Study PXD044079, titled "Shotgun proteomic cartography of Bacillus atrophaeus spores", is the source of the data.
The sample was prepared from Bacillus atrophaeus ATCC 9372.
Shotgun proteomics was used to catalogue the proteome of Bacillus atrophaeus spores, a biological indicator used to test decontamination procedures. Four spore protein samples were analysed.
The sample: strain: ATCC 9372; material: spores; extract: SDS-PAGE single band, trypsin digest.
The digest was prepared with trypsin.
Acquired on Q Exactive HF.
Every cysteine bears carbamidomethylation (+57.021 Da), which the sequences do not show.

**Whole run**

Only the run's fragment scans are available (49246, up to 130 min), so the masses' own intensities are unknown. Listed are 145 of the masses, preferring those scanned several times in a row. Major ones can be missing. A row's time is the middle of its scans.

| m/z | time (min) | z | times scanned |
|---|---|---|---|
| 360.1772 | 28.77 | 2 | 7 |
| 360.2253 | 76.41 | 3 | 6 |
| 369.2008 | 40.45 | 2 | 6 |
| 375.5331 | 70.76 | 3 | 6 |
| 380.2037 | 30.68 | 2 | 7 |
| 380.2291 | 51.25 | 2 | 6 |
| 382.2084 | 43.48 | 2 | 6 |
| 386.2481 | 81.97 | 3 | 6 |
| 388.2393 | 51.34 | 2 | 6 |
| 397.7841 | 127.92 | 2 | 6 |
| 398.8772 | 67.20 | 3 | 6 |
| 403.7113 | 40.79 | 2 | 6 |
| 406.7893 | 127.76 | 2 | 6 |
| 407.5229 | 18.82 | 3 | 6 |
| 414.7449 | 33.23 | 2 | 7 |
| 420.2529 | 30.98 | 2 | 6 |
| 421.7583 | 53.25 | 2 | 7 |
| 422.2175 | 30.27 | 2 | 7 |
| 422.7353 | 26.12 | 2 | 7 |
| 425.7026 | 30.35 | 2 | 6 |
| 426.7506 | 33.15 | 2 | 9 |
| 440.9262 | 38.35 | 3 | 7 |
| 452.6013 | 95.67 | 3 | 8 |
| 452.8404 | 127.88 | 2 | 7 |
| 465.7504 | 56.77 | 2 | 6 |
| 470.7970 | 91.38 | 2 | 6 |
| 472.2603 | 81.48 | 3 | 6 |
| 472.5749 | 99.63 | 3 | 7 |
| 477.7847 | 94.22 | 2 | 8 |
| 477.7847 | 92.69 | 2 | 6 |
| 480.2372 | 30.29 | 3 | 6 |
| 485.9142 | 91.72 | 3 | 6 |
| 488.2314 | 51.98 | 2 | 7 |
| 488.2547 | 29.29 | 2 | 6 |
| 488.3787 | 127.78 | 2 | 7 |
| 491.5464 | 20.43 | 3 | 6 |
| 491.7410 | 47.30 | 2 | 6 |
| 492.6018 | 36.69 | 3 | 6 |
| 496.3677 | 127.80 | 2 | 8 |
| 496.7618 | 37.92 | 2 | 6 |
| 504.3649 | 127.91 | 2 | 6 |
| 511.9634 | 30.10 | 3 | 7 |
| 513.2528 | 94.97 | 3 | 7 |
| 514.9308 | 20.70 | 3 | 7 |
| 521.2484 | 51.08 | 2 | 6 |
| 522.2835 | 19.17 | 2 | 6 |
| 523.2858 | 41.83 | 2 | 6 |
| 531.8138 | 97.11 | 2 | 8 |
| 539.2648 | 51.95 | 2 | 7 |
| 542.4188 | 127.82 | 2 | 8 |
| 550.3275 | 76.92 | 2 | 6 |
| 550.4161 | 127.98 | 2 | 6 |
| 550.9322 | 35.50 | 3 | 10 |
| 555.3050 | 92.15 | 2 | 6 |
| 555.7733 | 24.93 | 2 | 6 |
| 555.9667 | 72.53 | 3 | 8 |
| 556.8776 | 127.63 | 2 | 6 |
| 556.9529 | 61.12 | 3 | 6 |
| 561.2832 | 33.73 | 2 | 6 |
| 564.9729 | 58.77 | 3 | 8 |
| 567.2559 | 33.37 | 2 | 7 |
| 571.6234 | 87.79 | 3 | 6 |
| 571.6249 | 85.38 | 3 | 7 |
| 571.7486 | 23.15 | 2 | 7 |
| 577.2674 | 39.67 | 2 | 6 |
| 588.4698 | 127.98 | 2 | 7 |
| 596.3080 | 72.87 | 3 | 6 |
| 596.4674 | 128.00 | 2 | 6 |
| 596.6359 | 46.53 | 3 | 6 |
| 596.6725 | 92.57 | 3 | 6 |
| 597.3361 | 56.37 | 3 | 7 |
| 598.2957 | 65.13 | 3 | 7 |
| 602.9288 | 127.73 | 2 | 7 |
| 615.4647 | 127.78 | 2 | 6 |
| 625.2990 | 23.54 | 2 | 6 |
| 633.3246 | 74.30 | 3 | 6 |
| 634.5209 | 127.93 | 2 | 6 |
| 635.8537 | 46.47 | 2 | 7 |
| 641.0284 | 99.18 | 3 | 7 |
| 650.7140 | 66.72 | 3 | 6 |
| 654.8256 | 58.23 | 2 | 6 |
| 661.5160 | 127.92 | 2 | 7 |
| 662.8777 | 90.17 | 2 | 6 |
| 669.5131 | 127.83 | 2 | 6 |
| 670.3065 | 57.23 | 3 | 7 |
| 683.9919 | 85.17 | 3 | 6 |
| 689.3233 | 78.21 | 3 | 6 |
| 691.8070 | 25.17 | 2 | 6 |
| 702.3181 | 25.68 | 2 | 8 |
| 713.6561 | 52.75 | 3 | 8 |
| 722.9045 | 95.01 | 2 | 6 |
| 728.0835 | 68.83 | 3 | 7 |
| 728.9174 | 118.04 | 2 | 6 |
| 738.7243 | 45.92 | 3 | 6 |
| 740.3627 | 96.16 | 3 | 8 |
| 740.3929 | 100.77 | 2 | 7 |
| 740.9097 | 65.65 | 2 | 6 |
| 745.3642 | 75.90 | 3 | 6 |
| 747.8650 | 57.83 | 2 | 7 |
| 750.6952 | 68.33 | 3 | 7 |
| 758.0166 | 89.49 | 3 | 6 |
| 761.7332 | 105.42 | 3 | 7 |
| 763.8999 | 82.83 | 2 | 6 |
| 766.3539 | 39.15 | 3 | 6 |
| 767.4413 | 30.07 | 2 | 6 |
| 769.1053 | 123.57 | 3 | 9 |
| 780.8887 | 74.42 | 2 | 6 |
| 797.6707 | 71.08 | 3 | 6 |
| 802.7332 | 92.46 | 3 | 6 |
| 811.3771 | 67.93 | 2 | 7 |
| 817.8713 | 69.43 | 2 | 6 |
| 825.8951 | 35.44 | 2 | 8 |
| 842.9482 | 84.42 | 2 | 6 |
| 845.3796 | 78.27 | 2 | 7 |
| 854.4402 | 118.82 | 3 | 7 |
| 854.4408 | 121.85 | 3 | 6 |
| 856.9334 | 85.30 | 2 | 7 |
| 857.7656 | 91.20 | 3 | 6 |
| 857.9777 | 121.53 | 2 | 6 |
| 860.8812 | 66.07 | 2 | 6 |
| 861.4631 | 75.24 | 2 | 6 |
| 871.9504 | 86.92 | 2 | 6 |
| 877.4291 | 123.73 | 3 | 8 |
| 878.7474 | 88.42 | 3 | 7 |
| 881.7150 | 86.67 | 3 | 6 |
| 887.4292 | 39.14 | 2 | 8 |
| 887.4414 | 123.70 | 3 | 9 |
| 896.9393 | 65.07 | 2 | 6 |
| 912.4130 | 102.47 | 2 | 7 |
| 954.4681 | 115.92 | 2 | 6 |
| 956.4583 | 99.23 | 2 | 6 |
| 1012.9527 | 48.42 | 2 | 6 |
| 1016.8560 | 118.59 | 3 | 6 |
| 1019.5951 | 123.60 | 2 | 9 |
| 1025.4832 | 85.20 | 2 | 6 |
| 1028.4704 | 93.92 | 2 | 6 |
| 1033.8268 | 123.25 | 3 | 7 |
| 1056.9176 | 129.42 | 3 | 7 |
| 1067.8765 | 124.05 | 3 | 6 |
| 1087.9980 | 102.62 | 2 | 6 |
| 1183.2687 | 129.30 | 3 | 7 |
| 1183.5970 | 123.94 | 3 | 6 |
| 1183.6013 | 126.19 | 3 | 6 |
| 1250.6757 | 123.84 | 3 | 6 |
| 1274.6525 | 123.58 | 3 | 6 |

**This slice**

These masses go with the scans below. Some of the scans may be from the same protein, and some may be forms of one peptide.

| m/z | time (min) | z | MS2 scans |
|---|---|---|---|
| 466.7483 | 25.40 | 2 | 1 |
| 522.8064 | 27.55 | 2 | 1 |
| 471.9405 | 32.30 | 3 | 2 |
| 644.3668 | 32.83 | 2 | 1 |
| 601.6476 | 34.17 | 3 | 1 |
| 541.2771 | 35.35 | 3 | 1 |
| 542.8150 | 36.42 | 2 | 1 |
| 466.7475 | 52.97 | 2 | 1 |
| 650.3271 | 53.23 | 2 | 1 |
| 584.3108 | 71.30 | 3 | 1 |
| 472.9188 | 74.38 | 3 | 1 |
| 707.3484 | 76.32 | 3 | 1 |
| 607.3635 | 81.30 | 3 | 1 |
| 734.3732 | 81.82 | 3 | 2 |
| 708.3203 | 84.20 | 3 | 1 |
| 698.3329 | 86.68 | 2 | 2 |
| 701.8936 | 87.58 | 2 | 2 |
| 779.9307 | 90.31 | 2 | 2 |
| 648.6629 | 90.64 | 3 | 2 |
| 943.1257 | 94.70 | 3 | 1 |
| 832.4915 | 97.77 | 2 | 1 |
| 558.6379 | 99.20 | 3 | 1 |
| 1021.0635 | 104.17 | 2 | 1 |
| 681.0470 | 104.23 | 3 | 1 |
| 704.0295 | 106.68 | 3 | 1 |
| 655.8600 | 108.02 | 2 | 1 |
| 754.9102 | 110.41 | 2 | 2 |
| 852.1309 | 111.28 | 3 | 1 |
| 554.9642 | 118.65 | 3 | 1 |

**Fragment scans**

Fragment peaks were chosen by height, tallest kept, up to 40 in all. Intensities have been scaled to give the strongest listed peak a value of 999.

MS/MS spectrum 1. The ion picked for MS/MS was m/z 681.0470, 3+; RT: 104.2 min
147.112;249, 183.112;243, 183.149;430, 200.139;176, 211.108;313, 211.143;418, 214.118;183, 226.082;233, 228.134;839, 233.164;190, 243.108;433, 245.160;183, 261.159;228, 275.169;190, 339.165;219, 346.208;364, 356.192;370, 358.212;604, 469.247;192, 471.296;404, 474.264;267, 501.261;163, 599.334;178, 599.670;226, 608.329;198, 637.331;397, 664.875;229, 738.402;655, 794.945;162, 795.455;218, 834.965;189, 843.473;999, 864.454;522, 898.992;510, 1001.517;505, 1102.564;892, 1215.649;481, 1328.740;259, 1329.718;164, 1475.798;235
Matched peaks: 147.11 [y1 +K] | 275.17 [y2 +Q] | 346.21 [y3 +A] | 474.26 [y4 +Q] | 637.33 [y5 +Y] | 864.45 [y7 +NL] | 1001.52 [y8 +H] | 501.26 [y8(2+)] | 1102.56 [y9 +T] | 1215.65 [y10 +I] | 608.33 [y10(2+)] | 1328.74 [y11 +L] | 664.88 [y11(2+)] | 1475.80 [y12 +F] | 738.40 [y12(2+)] | 794.95 [y13(2+) +I] | 843.47 [y14(2+) +P] | 228.13 [b2 +IN] | 356.19 [b3 +Q] | 834.97 [y14-17(2+)] | 898.99 [y15-17(2+)] | 211.11 [b2-17] | 339.17 [b3-17] | 200.14 [a2] | 183.15 [internal PI-28] | 211.14 [internal PI] | 233.16 [internal IF-28] | 243.11 [internal NQ] | 261.16 [internal IF] | 358.21 [internal PIF] | 471.30 [internal PIFL]
Best hit: INQPIFLITHNLYQAQK (0.99)

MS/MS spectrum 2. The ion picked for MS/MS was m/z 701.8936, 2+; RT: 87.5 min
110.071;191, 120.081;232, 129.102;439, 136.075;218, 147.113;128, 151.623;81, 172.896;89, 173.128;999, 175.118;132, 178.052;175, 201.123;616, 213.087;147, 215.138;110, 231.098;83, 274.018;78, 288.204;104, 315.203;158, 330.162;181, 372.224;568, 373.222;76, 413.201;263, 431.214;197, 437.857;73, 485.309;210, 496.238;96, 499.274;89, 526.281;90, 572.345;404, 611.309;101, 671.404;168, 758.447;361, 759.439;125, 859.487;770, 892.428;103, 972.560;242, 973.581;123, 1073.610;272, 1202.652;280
Matched peaks: 147.11 [y1 +K] | 315.20 [y3 +PA] | 372.22 [y4 +G] | 485.31 [y5 +I] | 572.35 [y6 +S] | 671.40 [y7 +V] | 758.45 [y8 +S] | 859.49 [y9 +T] | 972.56 [y10 +L] | 1073.61 [y11 +T] | 1202.65 [y12 +E] | 201.12 [b2 +SI] | 330.16 [b3 +E] | 431.21 [b4 +T] | 129.10 [y1-18] | 413.20 [b4-18] | 526.28 [b5-18] | 173.13 [a2] | 213.09 [internal ET-18] | 215.14 [internal TL] | 231.10 [internal ET]
Best hit: SIETLTSVSIGPAK (0.99)

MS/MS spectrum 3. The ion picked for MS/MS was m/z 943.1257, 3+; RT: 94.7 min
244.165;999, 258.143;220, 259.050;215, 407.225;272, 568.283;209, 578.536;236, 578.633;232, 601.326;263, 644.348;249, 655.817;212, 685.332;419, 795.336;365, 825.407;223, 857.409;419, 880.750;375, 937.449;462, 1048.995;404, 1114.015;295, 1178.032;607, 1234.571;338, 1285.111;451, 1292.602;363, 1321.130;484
Matched peaks: 244.17 [y2 +PK] | 407.23 [y3 +Y] | 685.33 [y11(2+)] | 1049.00 [y17(2+)] | 1178.03 [y19(2+) +EE] | 1234.57 [y20(2+) +L] | 1285.11 [y21(2+) +T] | 880.75 [y22(3+) +A] | 258.14 [b3 +SVA] | 601.33 [b6 +TLE]
Best hit: SVATLEEKNELQDEMIDRFGNYPK picked at isotope +1 (0.90)

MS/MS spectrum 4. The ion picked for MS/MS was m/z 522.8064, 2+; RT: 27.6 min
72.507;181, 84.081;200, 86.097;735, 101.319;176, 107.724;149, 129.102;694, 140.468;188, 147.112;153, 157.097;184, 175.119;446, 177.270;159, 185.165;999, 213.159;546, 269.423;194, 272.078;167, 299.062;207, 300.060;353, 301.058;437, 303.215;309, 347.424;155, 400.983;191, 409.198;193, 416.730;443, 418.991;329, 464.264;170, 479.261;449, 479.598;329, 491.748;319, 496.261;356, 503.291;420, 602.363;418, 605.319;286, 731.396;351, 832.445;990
Matched peaks: 175.12 [y1 +R] | 303.22 [y2 +K] | 503.29 [y4 +AE] | 602.36 [y5 +V] | 731.40 [y6 +E] | 832.45 [y7 +T] | 416.73 [y7(2+)] | 213.16 [b2 +VL] | 464.26 [y8-18(2+)] | 185.17 [a2] | 84.08 [immonium K-17] | 86.10 [immonium L/I]
Best hit: VLTEVAEKR (0.99)

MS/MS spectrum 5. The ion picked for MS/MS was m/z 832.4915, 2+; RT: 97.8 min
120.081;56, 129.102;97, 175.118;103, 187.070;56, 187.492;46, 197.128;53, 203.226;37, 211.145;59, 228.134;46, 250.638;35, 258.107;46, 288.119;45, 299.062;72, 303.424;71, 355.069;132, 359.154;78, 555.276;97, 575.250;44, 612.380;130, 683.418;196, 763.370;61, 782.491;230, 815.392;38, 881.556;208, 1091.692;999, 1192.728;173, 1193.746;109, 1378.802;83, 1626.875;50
Matched peaks: 175.12 [y1 +R] | 612.38 [y6] | 683.42 [y7 +A] | 782.49 [y8 +V] | 881.56 [y9 +V] | 1091.69 [y11 +PI] | 1192.73 [y12 +T] | 1378.80 [y14 +GE] | 197.13 [b2-18] | 555.28 [b6-18] | 187.07 [internal GE] | 211.15 [internal PI] | 258.11 [internal AGE] | 288.12 [internal GET] | 359.15 [internal TAGE]
Best hit: LTAGETPIVVAPVAAVR (0.99)

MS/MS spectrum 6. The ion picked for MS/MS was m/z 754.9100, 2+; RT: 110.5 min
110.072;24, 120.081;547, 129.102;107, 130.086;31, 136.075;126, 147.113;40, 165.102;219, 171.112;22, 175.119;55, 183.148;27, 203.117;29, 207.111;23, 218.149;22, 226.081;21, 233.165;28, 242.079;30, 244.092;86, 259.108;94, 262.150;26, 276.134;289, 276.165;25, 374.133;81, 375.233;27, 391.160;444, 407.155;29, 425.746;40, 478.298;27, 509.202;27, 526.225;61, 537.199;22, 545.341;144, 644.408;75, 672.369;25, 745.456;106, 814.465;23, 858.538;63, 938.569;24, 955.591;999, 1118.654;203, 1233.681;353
Matched peaks: 175.12 [y1 +R] | 262.15 [y2 +S] | 375.23 [y3 +L] | 545.34 [y5 +GL] | 644.41 [y6 +V] | 745.46 [y7 +T] | 858.54 [y8 +L] | 955.59 [y9 +P] | 478.30 [y9(2+)] | 1118.65 [y10 +Y] | 1233.68 [y11 +D] | 276.13 [b2 +FQ] | 391.16 [b3 +D] | 938.57 [y9-17] | 672.37 [y12-18(2+)] | 259.11 [b2-17] | 374.13 [b3-17] | 537.20 [b4-17] | 171.11 [internal GL] | 244.09 [internal QD] | 407.16 [internal QDY] | 120.08 [immonium F] | 136.08 [immonium Y]
Best hit: FQDYPLTVGLLSR (0.99)

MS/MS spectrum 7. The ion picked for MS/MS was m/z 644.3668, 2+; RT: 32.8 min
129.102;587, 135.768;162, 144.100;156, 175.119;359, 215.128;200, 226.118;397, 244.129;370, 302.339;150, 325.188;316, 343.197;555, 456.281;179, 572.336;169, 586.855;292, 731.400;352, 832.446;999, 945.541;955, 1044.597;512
Relative to scan 4, this peptide measures about 243.12 Da heavier. Shared peaks include scan 4's y1, y6 and y7. Moved by the same mass: that scan's b2 to 456.28 (b4 here).
Matched peaks: 175.12 [y1 +R] | 731.40 [y6] | 832.45 [y7 +T] | 945.54 [y8 +L] | 1044.60 [y9 +V] | 586.86 [y10(2+) +K] | 244.13 [b2 +DK] | 343.20 [b3 +V] | 456.28 [b4 +L] | 226.12 [b2-18] | 325.19 [b3-18]
Best hit: DKVLTEVAEKR (0.99)

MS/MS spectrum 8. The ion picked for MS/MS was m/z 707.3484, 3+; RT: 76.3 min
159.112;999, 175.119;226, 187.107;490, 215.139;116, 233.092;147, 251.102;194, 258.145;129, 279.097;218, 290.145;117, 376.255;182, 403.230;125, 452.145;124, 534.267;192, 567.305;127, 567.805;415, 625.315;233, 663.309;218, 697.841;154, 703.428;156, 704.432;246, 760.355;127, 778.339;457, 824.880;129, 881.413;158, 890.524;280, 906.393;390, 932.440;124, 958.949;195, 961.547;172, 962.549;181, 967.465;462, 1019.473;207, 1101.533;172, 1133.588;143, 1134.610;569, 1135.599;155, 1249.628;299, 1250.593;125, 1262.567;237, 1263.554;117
Matched peaks: 175.12 [y1 +R] | 290.15 [y2 +D] | 403.23 [y3 +I] | 534.27 [y4 +M] | 663.31 [y5 +E] | 778.34 [y6 +D] | 906.39 [y7 +Q] | 1019.47 [y8 +L] | 1262.57 [y10 +NE] | 760.36 [y12(2+) +EK] | 824.88 [y13(2+) +E] | 881.41 [y14(2+) +L] | 967.47 [y16(2+) +AT] | 187.11 [b2 +SV] | 258.15 [b3 +A] | 1101.53 [b10] | 958.95 [y16-17(2+)] | 159.11 [a2] | 215.14 [internal TL]
Best hit: SVATLEEKNELQDEMIDR (0.90)

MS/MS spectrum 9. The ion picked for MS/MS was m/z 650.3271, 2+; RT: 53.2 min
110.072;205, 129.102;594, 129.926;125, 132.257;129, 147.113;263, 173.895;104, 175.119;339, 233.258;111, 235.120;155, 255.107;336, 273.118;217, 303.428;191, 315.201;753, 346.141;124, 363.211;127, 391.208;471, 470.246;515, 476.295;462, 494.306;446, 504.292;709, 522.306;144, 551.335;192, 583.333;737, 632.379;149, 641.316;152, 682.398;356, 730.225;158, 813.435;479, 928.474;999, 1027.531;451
Matched peaks: 175.12 [y1 +R] | 470.25 [y4 +GTH] | 583.33 [y5 +I] | 682.40 [y6 +V] | 813.44 [y7 +M] | 928.47 [y8 +D] | 1027.53 [y9 +V] | 273.12 [b3 +NGT] | 255.11 [b3-18] | 641.32 [p-18(2+)] | 346.14 [internal VDM] | 110.07 [immonium H]
Best hit: NGTVDMVIGTHR (0.99)

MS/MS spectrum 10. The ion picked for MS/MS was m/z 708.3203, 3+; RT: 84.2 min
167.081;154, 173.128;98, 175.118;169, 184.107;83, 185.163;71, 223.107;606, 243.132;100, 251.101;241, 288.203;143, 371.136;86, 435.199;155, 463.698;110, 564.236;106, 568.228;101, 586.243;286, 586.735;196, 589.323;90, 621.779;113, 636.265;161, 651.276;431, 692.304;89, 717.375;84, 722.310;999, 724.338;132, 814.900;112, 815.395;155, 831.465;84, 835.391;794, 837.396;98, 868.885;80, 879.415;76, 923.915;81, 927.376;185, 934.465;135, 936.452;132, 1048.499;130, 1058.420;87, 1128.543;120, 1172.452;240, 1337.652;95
Matched peaks: 175.12 [y1 +R] | 435.20 [y3 +ME] | 564.24 [y4 +E] | 651.28 [y5 +S] | 722.31 [y6 +A] | 835.39 [y7 +L] | 934.47 [y8 +V] | 1048.50 [y9 +N] | 923.92 [y16-17(2+)] | 371.14 [b3-17] | 927.38 [b8-17] | 463.70 [b8-18(2+)] | 1058.42 [b9-17] | 1172.45 [b10-17] | 586.24 [b10-18(2+)] | 586.74 [b10-17(2+)] | 636.27 [b11-17(2+)] | 692.30 [b12-18(2+)]
Best hit: QMQSFHGQMNVLASEMER (0.90)

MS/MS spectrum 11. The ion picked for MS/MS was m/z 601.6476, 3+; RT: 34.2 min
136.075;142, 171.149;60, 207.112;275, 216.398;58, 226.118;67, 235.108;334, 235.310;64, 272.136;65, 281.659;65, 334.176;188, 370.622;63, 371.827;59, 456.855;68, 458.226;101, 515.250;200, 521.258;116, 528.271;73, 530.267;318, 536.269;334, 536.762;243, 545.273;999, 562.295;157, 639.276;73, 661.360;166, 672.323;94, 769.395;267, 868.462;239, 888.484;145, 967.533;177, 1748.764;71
Matched peaks: 562.30 [y5] | 661.36 [y6 +V] | 888.48 [y8 +NI] | 458.23 [b8(2+)] | 515.25 [b9(2+) +N] | 545.27 [y5-17] | 672.32 [b6-18]
Best hit: HVQHTSPQNIVNVSSR (0.90)

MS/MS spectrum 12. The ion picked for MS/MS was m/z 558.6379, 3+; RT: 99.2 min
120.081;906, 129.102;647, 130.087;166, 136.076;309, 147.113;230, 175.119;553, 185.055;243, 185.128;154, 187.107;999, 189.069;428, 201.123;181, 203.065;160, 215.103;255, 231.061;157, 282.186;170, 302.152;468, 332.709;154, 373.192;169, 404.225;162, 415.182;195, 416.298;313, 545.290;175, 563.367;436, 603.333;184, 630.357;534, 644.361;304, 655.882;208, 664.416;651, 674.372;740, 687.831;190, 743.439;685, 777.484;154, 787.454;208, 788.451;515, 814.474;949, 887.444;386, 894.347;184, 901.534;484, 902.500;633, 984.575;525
Matched peaks: 147.11 [y1 +K] | 603.33 [y5] | 674.37 [y6 +A] | 787.45 [y7 +I] | 545.29 [b5] | 644.36 [b6 +V] | 887.44 [b8 +QD] | 129.10 [y1-18] | 130.09 [y1-17]
Best hit: KVETSVQDIADDLIK (0.99)
Probable second peptide in the scan: MGLAINELVR [z=2] - 175.12 [y1] | 189.07 [b2] | 302.15 [b3] | 373.19 [b4] | 630.36 [y5] | 743.44 [y6] | 814.47 [y7]

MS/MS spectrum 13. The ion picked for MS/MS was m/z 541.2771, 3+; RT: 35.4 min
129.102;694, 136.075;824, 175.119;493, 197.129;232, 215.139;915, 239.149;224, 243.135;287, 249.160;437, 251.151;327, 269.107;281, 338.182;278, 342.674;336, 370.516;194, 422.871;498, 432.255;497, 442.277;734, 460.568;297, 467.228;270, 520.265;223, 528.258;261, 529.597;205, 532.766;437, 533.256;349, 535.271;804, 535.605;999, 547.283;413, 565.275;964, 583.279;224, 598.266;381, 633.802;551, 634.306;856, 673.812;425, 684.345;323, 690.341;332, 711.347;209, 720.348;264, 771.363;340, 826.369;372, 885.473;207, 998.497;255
Matched peaks: 175.12 [y1 +R] | 432.26 [y3 +KE] | 547.28 [y4 +D] | 684.35 [y5 +H] | 342.67 [y5(2+)] | 771.36 [y6 +S] | 998.50 [y8 +NI] | 565.28 [y9(2+) +M] | 633.80 [y10(2+) +H] | 422.87 [y10(3+)] | 690.34 [y11(2+) +L] | 460.57 [y11(3+)] | 243.14 [b2 +EI] | 720.35 [b6-18] | 215.14 [a2] | 535.27 [p-18(3+)] | 535.61 [p-17(3+)] | 251.15 [internal LH] | 269.11 [internal HM] | 338.18 [internal ISH] | 634.31 [y10(2+) iso1]
Best hit: EILHMNISHDKER (0.99)

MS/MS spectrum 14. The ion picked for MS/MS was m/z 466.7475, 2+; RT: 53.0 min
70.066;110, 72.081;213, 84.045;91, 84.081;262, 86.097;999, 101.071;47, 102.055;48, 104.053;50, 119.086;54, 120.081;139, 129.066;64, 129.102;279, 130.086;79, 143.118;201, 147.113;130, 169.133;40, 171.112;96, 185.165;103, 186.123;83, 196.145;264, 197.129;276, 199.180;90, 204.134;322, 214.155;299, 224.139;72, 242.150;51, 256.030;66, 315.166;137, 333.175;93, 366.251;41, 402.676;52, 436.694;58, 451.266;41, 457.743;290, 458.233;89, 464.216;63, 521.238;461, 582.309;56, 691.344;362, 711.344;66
Matched peaks: 147.11 [y1 +K] | 204.13 [y2 +G] | 333.18 [y3 +E] | 464.22 [y4 +M] | 521.24 [y5 +G] | 691.34 [y7 +GL] | 242.15 [b2 +QI] | 129.10 [y1-18] | 130.09 [y1-17] | 186.12 [y2-18] | 315.17 [y3-18] | 224.14 [b2-18] | 451.27 [b5-18] | 582.31 [b6-18] | 711.34 [b7-18] | 101.07 [a1] | 214.16 [a2] | 457.74 [p-18(2+)] | 458.23 [p-17(2+)] | 143.12 [internal IG-28] | 171.11 [internal IG] | 84.05 [immonium E-18] | 84.08 [immonium K-17] | 86.10 [immonium L/I] | 102.06 [immonium E] | 104.05 [immonium M]
Best hit: QIGLGMEGK (0.99)

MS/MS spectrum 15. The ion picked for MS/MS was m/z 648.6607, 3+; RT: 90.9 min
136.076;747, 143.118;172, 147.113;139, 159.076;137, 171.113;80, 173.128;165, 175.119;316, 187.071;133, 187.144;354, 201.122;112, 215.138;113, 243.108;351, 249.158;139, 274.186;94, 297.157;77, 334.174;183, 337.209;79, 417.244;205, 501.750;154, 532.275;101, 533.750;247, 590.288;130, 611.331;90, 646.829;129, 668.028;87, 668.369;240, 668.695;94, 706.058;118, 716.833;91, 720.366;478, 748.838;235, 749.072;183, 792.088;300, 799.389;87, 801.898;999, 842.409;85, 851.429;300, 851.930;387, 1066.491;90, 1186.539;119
Matched peaks: 175.12 [y1 +R] | 417.24 [y3 +IE] | 532.28 [y4 +D] | 590.29 [y9(2+)] | 646.83 [y10(2+) +L] | 720.37 [y11(2+) +F] | 801.90 [y12(2+) +Y] | 851.43 [y13(2+) +V] | 243.11 [b3 +GGQ] | 136.08 [immonium Y] | 851.93 [y13(2+) iso1]
Best hit: GGQVYFLYNRVDDIER (0.99)

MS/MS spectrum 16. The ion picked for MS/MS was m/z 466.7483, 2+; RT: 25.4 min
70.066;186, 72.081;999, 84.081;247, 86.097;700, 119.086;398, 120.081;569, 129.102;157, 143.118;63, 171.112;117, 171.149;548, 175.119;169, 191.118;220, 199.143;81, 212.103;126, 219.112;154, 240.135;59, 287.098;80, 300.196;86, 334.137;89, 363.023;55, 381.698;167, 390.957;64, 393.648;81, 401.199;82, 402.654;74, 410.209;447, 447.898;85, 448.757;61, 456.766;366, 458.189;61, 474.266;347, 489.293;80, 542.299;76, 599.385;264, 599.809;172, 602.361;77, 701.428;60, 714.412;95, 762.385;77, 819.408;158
Matched peaks: 175.12 [y1 +R] | 489.29 [y3 +WK] | 762.39 [y6 +GSE] | 381.70 [y6(2+)] | 819.41 [y7 +G] | 410.21 [y7(2+)] | 171.11 [b2 +LG] | 401.20 [y7-18(2+)] | 143.12 [a2] | 84.08 [immonium K-17] | 86.10 [immonium L/I]
Best hit: LGGSEWKR (0.90)

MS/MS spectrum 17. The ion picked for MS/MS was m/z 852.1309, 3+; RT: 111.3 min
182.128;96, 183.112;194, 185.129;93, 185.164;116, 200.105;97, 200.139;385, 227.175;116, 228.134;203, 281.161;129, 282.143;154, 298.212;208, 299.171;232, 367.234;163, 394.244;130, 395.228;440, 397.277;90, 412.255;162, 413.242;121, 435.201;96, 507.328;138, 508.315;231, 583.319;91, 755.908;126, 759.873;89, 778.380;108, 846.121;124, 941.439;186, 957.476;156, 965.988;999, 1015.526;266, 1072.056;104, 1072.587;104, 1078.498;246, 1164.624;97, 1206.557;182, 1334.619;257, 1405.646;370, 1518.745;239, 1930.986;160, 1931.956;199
Matched peaks: 435.20 [y3 +MER] | 778.38 [y6 +ETI] | 941.44 [y7 +Y] | 1078.50 [y8 +H] | 1206.56 [y9 +Q] | 1334.62 [y10 +Q] | 1405.65 [y11 +A] | 1518.75 [y12 +L] | 759.87 [y12(2+)] | 1930.99 [y16] | 965.99 [y16(2+)] | 1015.53 [y17(2+) +V] | 1072.06 [y18(2+) +L] | 228.13 [b2 +QV] | 299.17 [b3 +A] | 412.26 [b4 +L] | 957.48 [y16-17(2+)] | 281.16 [b3-18] | 282.14 [b3-17] | 394.24 [b4-18] | 395.23 [b4-17] | 507.33 [b5-18] | 508.32 [b5-17] | 200.14 [a2] | 846.12 [p-18(3+)] | 185.13 [internal AL] | 200.11 [internal AQ] | 227.18 [internal LL] | 298.21 [internal ALL] | 413.24 [internal PTTI]
Best hit: QVALLVPTTILAQQHYETIMER (0.99)

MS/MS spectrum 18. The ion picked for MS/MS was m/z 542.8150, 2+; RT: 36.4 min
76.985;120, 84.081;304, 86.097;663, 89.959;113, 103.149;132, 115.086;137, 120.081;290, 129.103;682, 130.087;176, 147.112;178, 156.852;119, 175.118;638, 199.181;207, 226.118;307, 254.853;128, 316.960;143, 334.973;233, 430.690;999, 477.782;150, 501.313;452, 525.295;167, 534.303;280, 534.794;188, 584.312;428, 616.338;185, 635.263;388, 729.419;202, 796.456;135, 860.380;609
Matched peaks: 175.12 [y1 +R] | 501.31 [y4 +VIN] | 616.34 [y5 +D] | 729.42 [y6 +L] | 584.31 [b5] | 796.46 [b7 +VI] | 534.30 [p-17(2+)] | 86.10 [immonium L/I]
Best hit: AQRLDVINR (0.99)

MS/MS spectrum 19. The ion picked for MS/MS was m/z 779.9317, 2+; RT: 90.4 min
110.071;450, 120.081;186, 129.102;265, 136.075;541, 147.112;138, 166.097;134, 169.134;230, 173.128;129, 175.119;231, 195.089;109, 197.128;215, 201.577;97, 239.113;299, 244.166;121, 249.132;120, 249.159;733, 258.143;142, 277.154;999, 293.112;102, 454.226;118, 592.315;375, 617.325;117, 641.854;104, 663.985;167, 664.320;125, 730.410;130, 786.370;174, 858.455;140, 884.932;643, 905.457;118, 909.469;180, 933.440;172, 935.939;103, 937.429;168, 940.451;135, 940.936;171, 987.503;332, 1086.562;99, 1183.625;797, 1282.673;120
Matched peaks: 147.11 [y1 +K] | 617.33 [y5] | 730.41 [y6 +I] | 858.46 [y7 +Q] | 987.50 [y8 +E] | 1086.56 [y9 +V] | 1183.63 [y10 +P] | 592.32 [y10(2+)] | 641.85 [y11(2+) +V] | 277.15 [b2 +LY] | 129.10 [y1-18] | 258.14 [y2-17] | 249.16 [a2] | 169.13 [internal VP-28] | 197.13 [internal VP] | 454.23 [internal PVEQ] | 136.08 [immonium Y]
Best hit: LYVPVEQIDQVQK (0.90)

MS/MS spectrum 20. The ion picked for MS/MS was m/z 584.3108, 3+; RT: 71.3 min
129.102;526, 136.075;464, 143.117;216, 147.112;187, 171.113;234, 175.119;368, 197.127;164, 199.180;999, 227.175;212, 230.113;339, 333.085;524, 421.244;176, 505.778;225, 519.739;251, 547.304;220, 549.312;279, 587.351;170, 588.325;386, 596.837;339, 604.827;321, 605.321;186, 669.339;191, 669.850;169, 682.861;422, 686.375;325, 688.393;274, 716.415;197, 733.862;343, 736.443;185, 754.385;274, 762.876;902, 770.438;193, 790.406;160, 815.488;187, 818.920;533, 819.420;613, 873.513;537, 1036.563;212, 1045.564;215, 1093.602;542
Matched peaks: 175.12 [y1 +R] | 587.35 [y5] | 688.39 [y6 +T] | 873.51 [y8 +GK] | 1093.60 [y10 +GY] | 547.30 [y10(2+)] | 596.84 [y11(2+) +V] | 682.86 [y13(2+) +GD] | 762.88 [y14(2+) +C] | 819.42 [y15(2+) +L] | 227.18 [b2 +LL] | 588.33 [y11-17(2+)] | 199.18 [a2] | 143.12 [internal VA-28] | 171.11 [internal VA] | 333.09 [internal CGD] | 136.08 [immonium Y]
Best hit: LLCGDVGYGKTEVAIR (0.99)

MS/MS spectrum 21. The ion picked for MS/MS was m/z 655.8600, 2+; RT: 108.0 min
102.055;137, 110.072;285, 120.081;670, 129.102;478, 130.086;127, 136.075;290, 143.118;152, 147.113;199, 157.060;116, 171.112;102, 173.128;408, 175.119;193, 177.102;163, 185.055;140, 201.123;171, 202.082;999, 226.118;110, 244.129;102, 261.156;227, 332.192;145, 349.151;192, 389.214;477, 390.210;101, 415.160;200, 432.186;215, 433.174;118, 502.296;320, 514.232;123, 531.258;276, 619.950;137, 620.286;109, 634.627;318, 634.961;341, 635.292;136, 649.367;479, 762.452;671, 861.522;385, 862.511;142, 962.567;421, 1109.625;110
Matched peaks: 147.11 [y1 +K] | 261.16 [y2 +N] | 332.19 [y3 +A] | 389.21 [y4 +G] | 502.30 [y5 +L] | 649.37 [y6 +F] | 762.45 [y7 +I] | 861.52 [y8 +V] | 962.57 [y9 +T] | 1109.63 [y10 +F] | 202.08 [b2 +SN] | 349.15 [b3 +F] | 129.10 [y1-18] | 130.09 [y1-17] | 244.13 [y2-17] | 185.06 [b2-17] | 432.19 [b4-18] | 433.17 [b4-17] | 531.26 [b5-18] | 143.12 [internal LG-28] | 171.11 [internal LG] | 173.13 [internal TV-28] | 201.12 [internal TV] | 120.08 [immonium F]
Best hit: SNFTVIFLGANK (0.99)

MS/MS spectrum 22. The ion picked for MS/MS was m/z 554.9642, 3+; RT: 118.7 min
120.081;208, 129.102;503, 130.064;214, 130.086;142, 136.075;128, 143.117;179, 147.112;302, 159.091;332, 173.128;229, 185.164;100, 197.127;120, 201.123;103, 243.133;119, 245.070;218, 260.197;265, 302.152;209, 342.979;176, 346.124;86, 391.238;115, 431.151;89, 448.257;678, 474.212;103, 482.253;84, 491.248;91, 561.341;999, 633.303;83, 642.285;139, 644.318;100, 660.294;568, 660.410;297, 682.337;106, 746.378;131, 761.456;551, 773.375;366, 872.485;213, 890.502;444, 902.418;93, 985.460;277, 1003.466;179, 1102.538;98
Matched peaks: 147.11 [y1 +K] | 260.20 [y2 +L] | 391.24 [y3 +M] | 448.26 [y4 +G] | 561.34 [y5 +L] | 660.41 [y6 +V] | 761.46 [y7 +T] | 890.50 [y8 +E] | 474.21 [b4] | 660.29 [b5 +W] | 773.38 [b6 +L] | 902.42 [b7 +E] | 1003.47 [b8 +T] | 1102.54 [b9 +V] | 129.10 [y1-18] | 130.09 [y1-17] | 872.49 [y8-18] | 642.29 [b5-18] | 985.46 [b8-18] | 173.13 [internal TV-28] | 201.12 [internal TV] | 243.13 [internal LE] | 302.15 [internal LGM] | 346.12 [internal TDE] | 431.15 [internal DEW] | 159.09 [immonium W]
Best hit: KTDEWLETVLGMLK (0.99)

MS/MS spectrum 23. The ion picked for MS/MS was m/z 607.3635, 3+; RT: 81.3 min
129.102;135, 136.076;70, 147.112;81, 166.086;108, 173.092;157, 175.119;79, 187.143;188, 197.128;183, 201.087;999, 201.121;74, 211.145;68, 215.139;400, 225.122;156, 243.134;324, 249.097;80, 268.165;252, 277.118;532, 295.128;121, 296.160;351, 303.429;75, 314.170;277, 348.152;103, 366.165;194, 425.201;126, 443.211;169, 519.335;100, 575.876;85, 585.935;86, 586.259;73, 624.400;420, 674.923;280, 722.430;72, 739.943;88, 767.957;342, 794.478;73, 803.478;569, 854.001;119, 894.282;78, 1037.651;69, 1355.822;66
Matched peaks: 175.12 [y1 +R] | 1037.65 [y10] | 519.34 [y10(2+)] | 575.88 [y11(2+) +I] | 624.40 [y12(2+) +P] | 674.92 [y13(2+) +T] | 767.96 [y15(2+) +GE] | 803.48 [y16(2+) +A] | 854.00 [y17(2+) +T] | 215.14 [b2 +LT] | 794.48 [y16-18(2+)] | 197.13 [b2-18] | 268.17 [b3-18] | 187.14 [a2] | 173.09 [internal TA] | 211.15 [internal PI]
Best hit: LTAGETPIVVAPVAAVRR (0.90)

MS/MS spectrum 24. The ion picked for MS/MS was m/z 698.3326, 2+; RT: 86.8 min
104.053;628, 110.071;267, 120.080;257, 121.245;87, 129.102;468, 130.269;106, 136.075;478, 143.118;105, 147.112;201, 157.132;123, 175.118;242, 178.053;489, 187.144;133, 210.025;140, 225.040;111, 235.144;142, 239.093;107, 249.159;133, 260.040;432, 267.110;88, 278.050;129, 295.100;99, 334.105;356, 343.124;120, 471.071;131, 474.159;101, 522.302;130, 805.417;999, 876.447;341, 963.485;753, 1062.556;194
Matched peaks: 175.12 [y1 +R] | 522.30 [y4 +FSI] | 805.42 [y7 +PGE] | 876.45 [y8 +A] | 963.49 [y9 +S] | 1062.56 [y10 +V] | 334.11 [b3 +SDM] | 104.05 [immonium M] | 120.08 [immonium F]
Best hit: SDMVSAPGEFSIR (0.99)

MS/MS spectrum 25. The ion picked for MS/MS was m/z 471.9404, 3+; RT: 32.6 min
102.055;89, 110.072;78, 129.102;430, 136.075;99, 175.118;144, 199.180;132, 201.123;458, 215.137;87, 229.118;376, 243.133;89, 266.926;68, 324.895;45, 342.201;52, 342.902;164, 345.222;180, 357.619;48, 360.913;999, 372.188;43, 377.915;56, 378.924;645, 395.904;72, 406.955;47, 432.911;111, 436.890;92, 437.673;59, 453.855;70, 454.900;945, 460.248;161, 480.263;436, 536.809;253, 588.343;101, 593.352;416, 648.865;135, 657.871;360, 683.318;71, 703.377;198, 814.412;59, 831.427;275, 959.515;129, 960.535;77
Matched peaks: 175.12 [y1 +R] | 345.22 [y3 +AV] | 460.25 [y4 +D] | 588.34 [y5 +K] | 703.38 [y6 +D] | 831.43 [y7 +Q] | 959.52 [y8 +K] | 480.26 [y8(2+)] | 536.81 [y9(2+) +I] | 593.35 [y10(2+) +L] | 395.90 [y10(3+)] | 657.87 [y11(2+) +E] | 229.12 [b2 +VE] | 342.20 [b3 +L] | 814.41 [y7-17] | 648.87 [y11-18(2+)] | 201.12 [a2] | 215.14 [internal EL-28] | 243.13 [internal EL] | 372.19 [internal KQD] | 102.06 [immonium E]
Best hit: VELIKQDKDAVR (0.99)

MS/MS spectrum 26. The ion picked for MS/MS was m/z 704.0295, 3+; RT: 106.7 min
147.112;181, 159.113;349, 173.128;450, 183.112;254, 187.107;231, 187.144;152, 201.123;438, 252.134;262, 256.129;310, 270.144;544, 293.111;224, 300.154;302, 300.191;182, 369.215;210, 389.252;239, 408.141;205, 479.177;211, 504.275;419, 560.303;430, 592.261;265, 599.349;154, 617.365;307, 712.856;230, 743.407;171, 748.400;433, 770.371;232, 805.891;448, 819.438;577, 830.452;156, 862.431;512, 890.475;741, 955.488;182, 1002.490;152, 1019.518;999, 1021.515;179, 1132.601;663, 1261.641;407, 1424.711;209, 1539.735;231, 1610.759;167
Matched peaks: 147.11 [y1 +K] | 389.25 [y3 +NK] | 504.28 [y4 +D] | 617.37 [y5 +I] | 748.40 [y6 +M] | 819.44 [y7 +A] | 890.48 [y8 +A] | 1019.52 [y9 +E] | 1132.60 [y10 +I] | 1261.64 [y11 +E] | 1424.71 [y12 +Y] | 712.86 [y12(2+)] | 1539.74 [y13 +D] | 770.37 [y13(2+)] | 1610.76 [y14 +A] | 805.89 [y14(2+)] | 862.43 [y15(2+) +L] | 955.49 [y17(2+) +SV] | 201.12 [b2 +LS] | 599.35 [y5-18] | 1002.49 [y9-17] | 183.11 [b2-18] | 270.14 [b3-18] | 369.22 [b4-18] | 173.13 [a2] | 159.11 [internal SV-28] | 187.11 [internal SV] | 293.11 [internal YE] | 300.15 [internal LAD] | 300.19 [internal SVL] | 408.14 [internal DYE] | 479.18 [internal ADYE]
Best hit: LSSVLADYEIEAAMIDNKK (0.99)

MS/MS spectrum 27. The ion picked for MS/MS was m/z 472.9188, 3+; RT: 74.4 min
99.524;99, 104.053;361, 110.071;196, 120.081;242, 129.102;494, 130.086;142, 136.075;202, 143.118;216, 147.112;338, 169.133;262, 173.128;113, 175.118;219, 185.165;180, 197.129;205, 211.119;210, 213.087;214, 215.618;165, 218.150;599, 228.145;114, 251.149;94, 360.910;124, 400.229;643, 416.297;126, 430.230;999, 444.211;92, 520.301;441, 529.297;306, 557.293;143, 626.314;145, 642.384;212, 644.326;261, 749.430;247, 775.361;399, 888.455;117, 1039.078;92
Matched peaks: 147.11 [y1 +K] | 218.15 [y2 +A] | 430.23 [y4 +PD] | 215.62 [y4(2+)] | 529.30 [y5 +V] | 642.38 [y6 +L] | 444.21 [b4] | 557.29 [b5 +I] | 644.33 [b6 +S] | 775.36 [b7 +M] | 888.46 [b8 +L] | 129.10 [y1-18] | 130.09 [y1-17] | 626.31 [b6-18] | 169.13 [internal VP-28] | 197.13 [internal VP] | 213.09 [internal PD] | 104.05 [immonium M]
Best hit: KADEISMLVPDAK (0.99)

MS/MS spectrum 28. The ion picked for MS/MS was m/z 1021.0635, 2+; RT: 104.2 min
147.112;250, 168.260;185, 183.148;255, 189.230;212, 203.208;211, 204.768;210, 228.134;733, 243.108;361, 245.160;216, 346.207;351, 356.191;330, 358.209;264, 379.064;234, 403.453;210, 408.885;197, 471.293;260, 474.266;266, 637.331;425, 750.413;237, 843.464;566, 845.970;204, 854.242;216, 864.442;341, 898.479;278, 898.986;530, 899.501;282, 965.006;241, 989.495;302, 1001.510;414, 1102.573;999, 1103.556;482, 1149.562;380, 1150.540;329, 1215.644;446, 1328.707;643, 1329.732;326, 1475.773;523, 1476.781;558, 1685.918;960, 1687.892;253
The same neutral mass as scan 1, in a different charge state and at about the same time. Shared peaks include that scan's y3, y4, y5, y7, y8, y9, y10 and y14(2+).
Matched peaks: 147.11 [y1 +K] | 346.21 [y3 +AQ] | 474.27 [y4 +Q] | 637.33 [y5 +Y] | 750.41 [y6 +L] | 864.44 [y7 +N] | 1001.51 [y8 +H] | 1102.57 [y9 +T] | 1215.64 [y10 +I] | 1685.92 [y14] | 843.46 [y14(2+)] | 228.13 [b2 +IN] | 356.19 [b3 +Q] | 898.99 [y15-17(2+)] | 243.11 [internal NQ] | 358.21 [internal PIF] | 471.29 [internal PIFL]
Best hit: INQPIFLITHNLYQAQK (0.99)

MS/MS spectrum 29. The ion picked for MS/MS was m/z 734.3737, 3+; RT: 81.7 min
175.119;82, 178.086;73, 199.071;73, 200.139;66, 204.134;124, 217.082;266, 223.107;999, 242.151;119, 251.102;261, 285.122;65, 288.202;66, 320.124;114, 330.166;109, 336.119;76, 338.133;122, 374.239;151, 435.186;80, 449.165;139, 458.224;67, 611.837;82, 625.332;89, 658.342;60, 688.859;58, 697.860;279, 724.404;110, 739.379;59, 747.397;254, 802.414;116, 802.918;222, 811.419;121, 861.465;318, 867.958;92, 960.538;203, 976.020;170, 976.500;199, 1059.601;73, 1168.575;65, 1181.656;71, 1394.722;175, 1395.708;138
Matched peaks: 204.13 [y2 +GK] | 374.24 [y4 +GI] | 625.33 [y6 +NH] | 724.40 [y7 +V] | 861.47 [y8 +H] | 960.54 [y9 +V] | 1059.60 [y10 +V] | 611.84 [y11(2+) +Y] | 1394.72 [y13 +GD] | 697.86 [y13(2+)] | 747.40 [y14(2+) +V] | 811.42 [y15(2+) +Q] | 867.96 [y16(2+) +L] | 976.02 [y18(2+) +SE] | 251.10 [b2 +SY] | 338.13 [b3 +S] | 688.86 [y13-18(2+)] | 802.41 [y15-18(2+)] | 802.92 [y15-17(2+)] | 320.12 [b3-18] | 449.17 [b4-18] | 223.11 [a2] | 199.07 [internal SE-18] | 217.08 [internal SE] | 242.15 [internal LQ] | 330.17 [internal SEL] | 336.12 [internal GDY] | 435.19 [internal VGDY] | 458.22 [internal SELQ]
Best hit: SYSELQVGDYVVHVNHGIGK (0.99)

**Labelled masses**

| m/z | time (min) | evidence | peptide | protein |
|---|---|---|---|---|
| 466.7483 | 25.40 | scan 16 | LGGSEWKR | mfd |
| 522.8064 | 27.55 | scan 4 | VLTEVAEKR | mfd |
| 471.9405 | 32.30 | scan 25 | VELIKQDKDAVR | mfd |
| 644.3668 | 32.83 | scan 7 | DKVLTEVAEKR | mfd |
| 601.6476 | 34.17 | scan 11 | HVQHTSPQNIVNVSSR | mfd |
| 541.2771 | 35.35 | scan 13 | EILHMNISHDKER | mfd |
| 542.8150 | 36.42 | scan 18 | AQRLDVINR | mfd |
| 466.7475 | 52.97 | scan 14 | QIGLGMEGK | mfd |
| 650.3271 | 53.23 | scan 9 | NGTVDMVIGTHR | mfd |
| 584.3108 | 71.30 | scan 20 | LLCGDVGYGKTEVAIR | mfd |
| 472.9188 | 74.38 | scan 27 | KADEISMLVPDAK | mfd |
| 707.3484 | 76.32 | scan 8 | SVATLEEKNELQDEMIDR | mfd |
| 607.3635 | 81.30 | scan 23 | LTAGETPIVVAPVAAVRR | mfd |
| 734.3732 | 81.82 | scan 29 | SYSELQVGDYVVHVNHGIGK | mfd |
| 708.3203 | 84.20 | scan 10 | QMQSFHGQMNVLASEMER | mfd |
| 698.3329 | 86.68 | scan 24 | SDMVSAPGEFSIR | mfd |
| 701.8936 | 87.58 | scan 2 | SIETLTSVSIGPAK | mfd |
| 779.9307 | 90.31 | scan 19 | LYVPVEQIDQVQK | mfd |
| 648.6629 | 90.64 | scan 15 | GGQVYFLYNRVDDIER | mfd |
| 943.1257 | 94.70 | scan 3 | SVATLEEKNELQDEMIDRFGNYPK picked at isotope +1 | mfd |
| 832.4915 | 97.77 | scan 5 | LTAGETPIVVAPVAAVR | mfd |
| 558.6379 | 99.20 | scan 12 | KVETSVQDIADDLIK | mfd |
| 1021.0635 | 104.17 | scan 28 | INQPIFLITHNLYQAQK | mfd |
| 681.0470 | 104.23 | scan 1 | INQPIFLITHNLYQAQK | mfd |
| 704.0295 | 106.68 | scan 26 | LSSVLADYEIEAAMIDNKK | mfd |
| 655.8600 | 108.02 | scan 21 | SNFTVIFLGANK | mfd |
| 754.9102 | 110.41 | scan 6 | FQDYPLTVGLLSR | mfd |
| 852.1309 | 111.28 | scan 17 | QVALLVPTTILAQQHYETIMER | mfd |
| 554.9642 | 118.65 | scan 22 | KTDEWLETVLGMLK | mfd |

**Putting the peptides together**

- Scans 1, 2, 3, 4, 5, 6, 7, 8, 9, 10, 11, 12, 13, 14, 15, 16, 17, 18, 19, 20, 21, 22, 23, 24, 25, 26, 27, 28 and 29: 28 peptides of Transcription-repair-coupling factor (mfd, A0ABN3ZH94). These scans cover residues 49-65, 101-127, 165-177, 214-227, 261-273, 369-402, 406-417, 423-441, 496-515, 542-554, 568-575, 579-593, 648-663, 674-708, 724-735, 832-860, 942-952, 1051-1074, 1094-1105, 1131-1139 and 1151-1164 of its 1177 residues.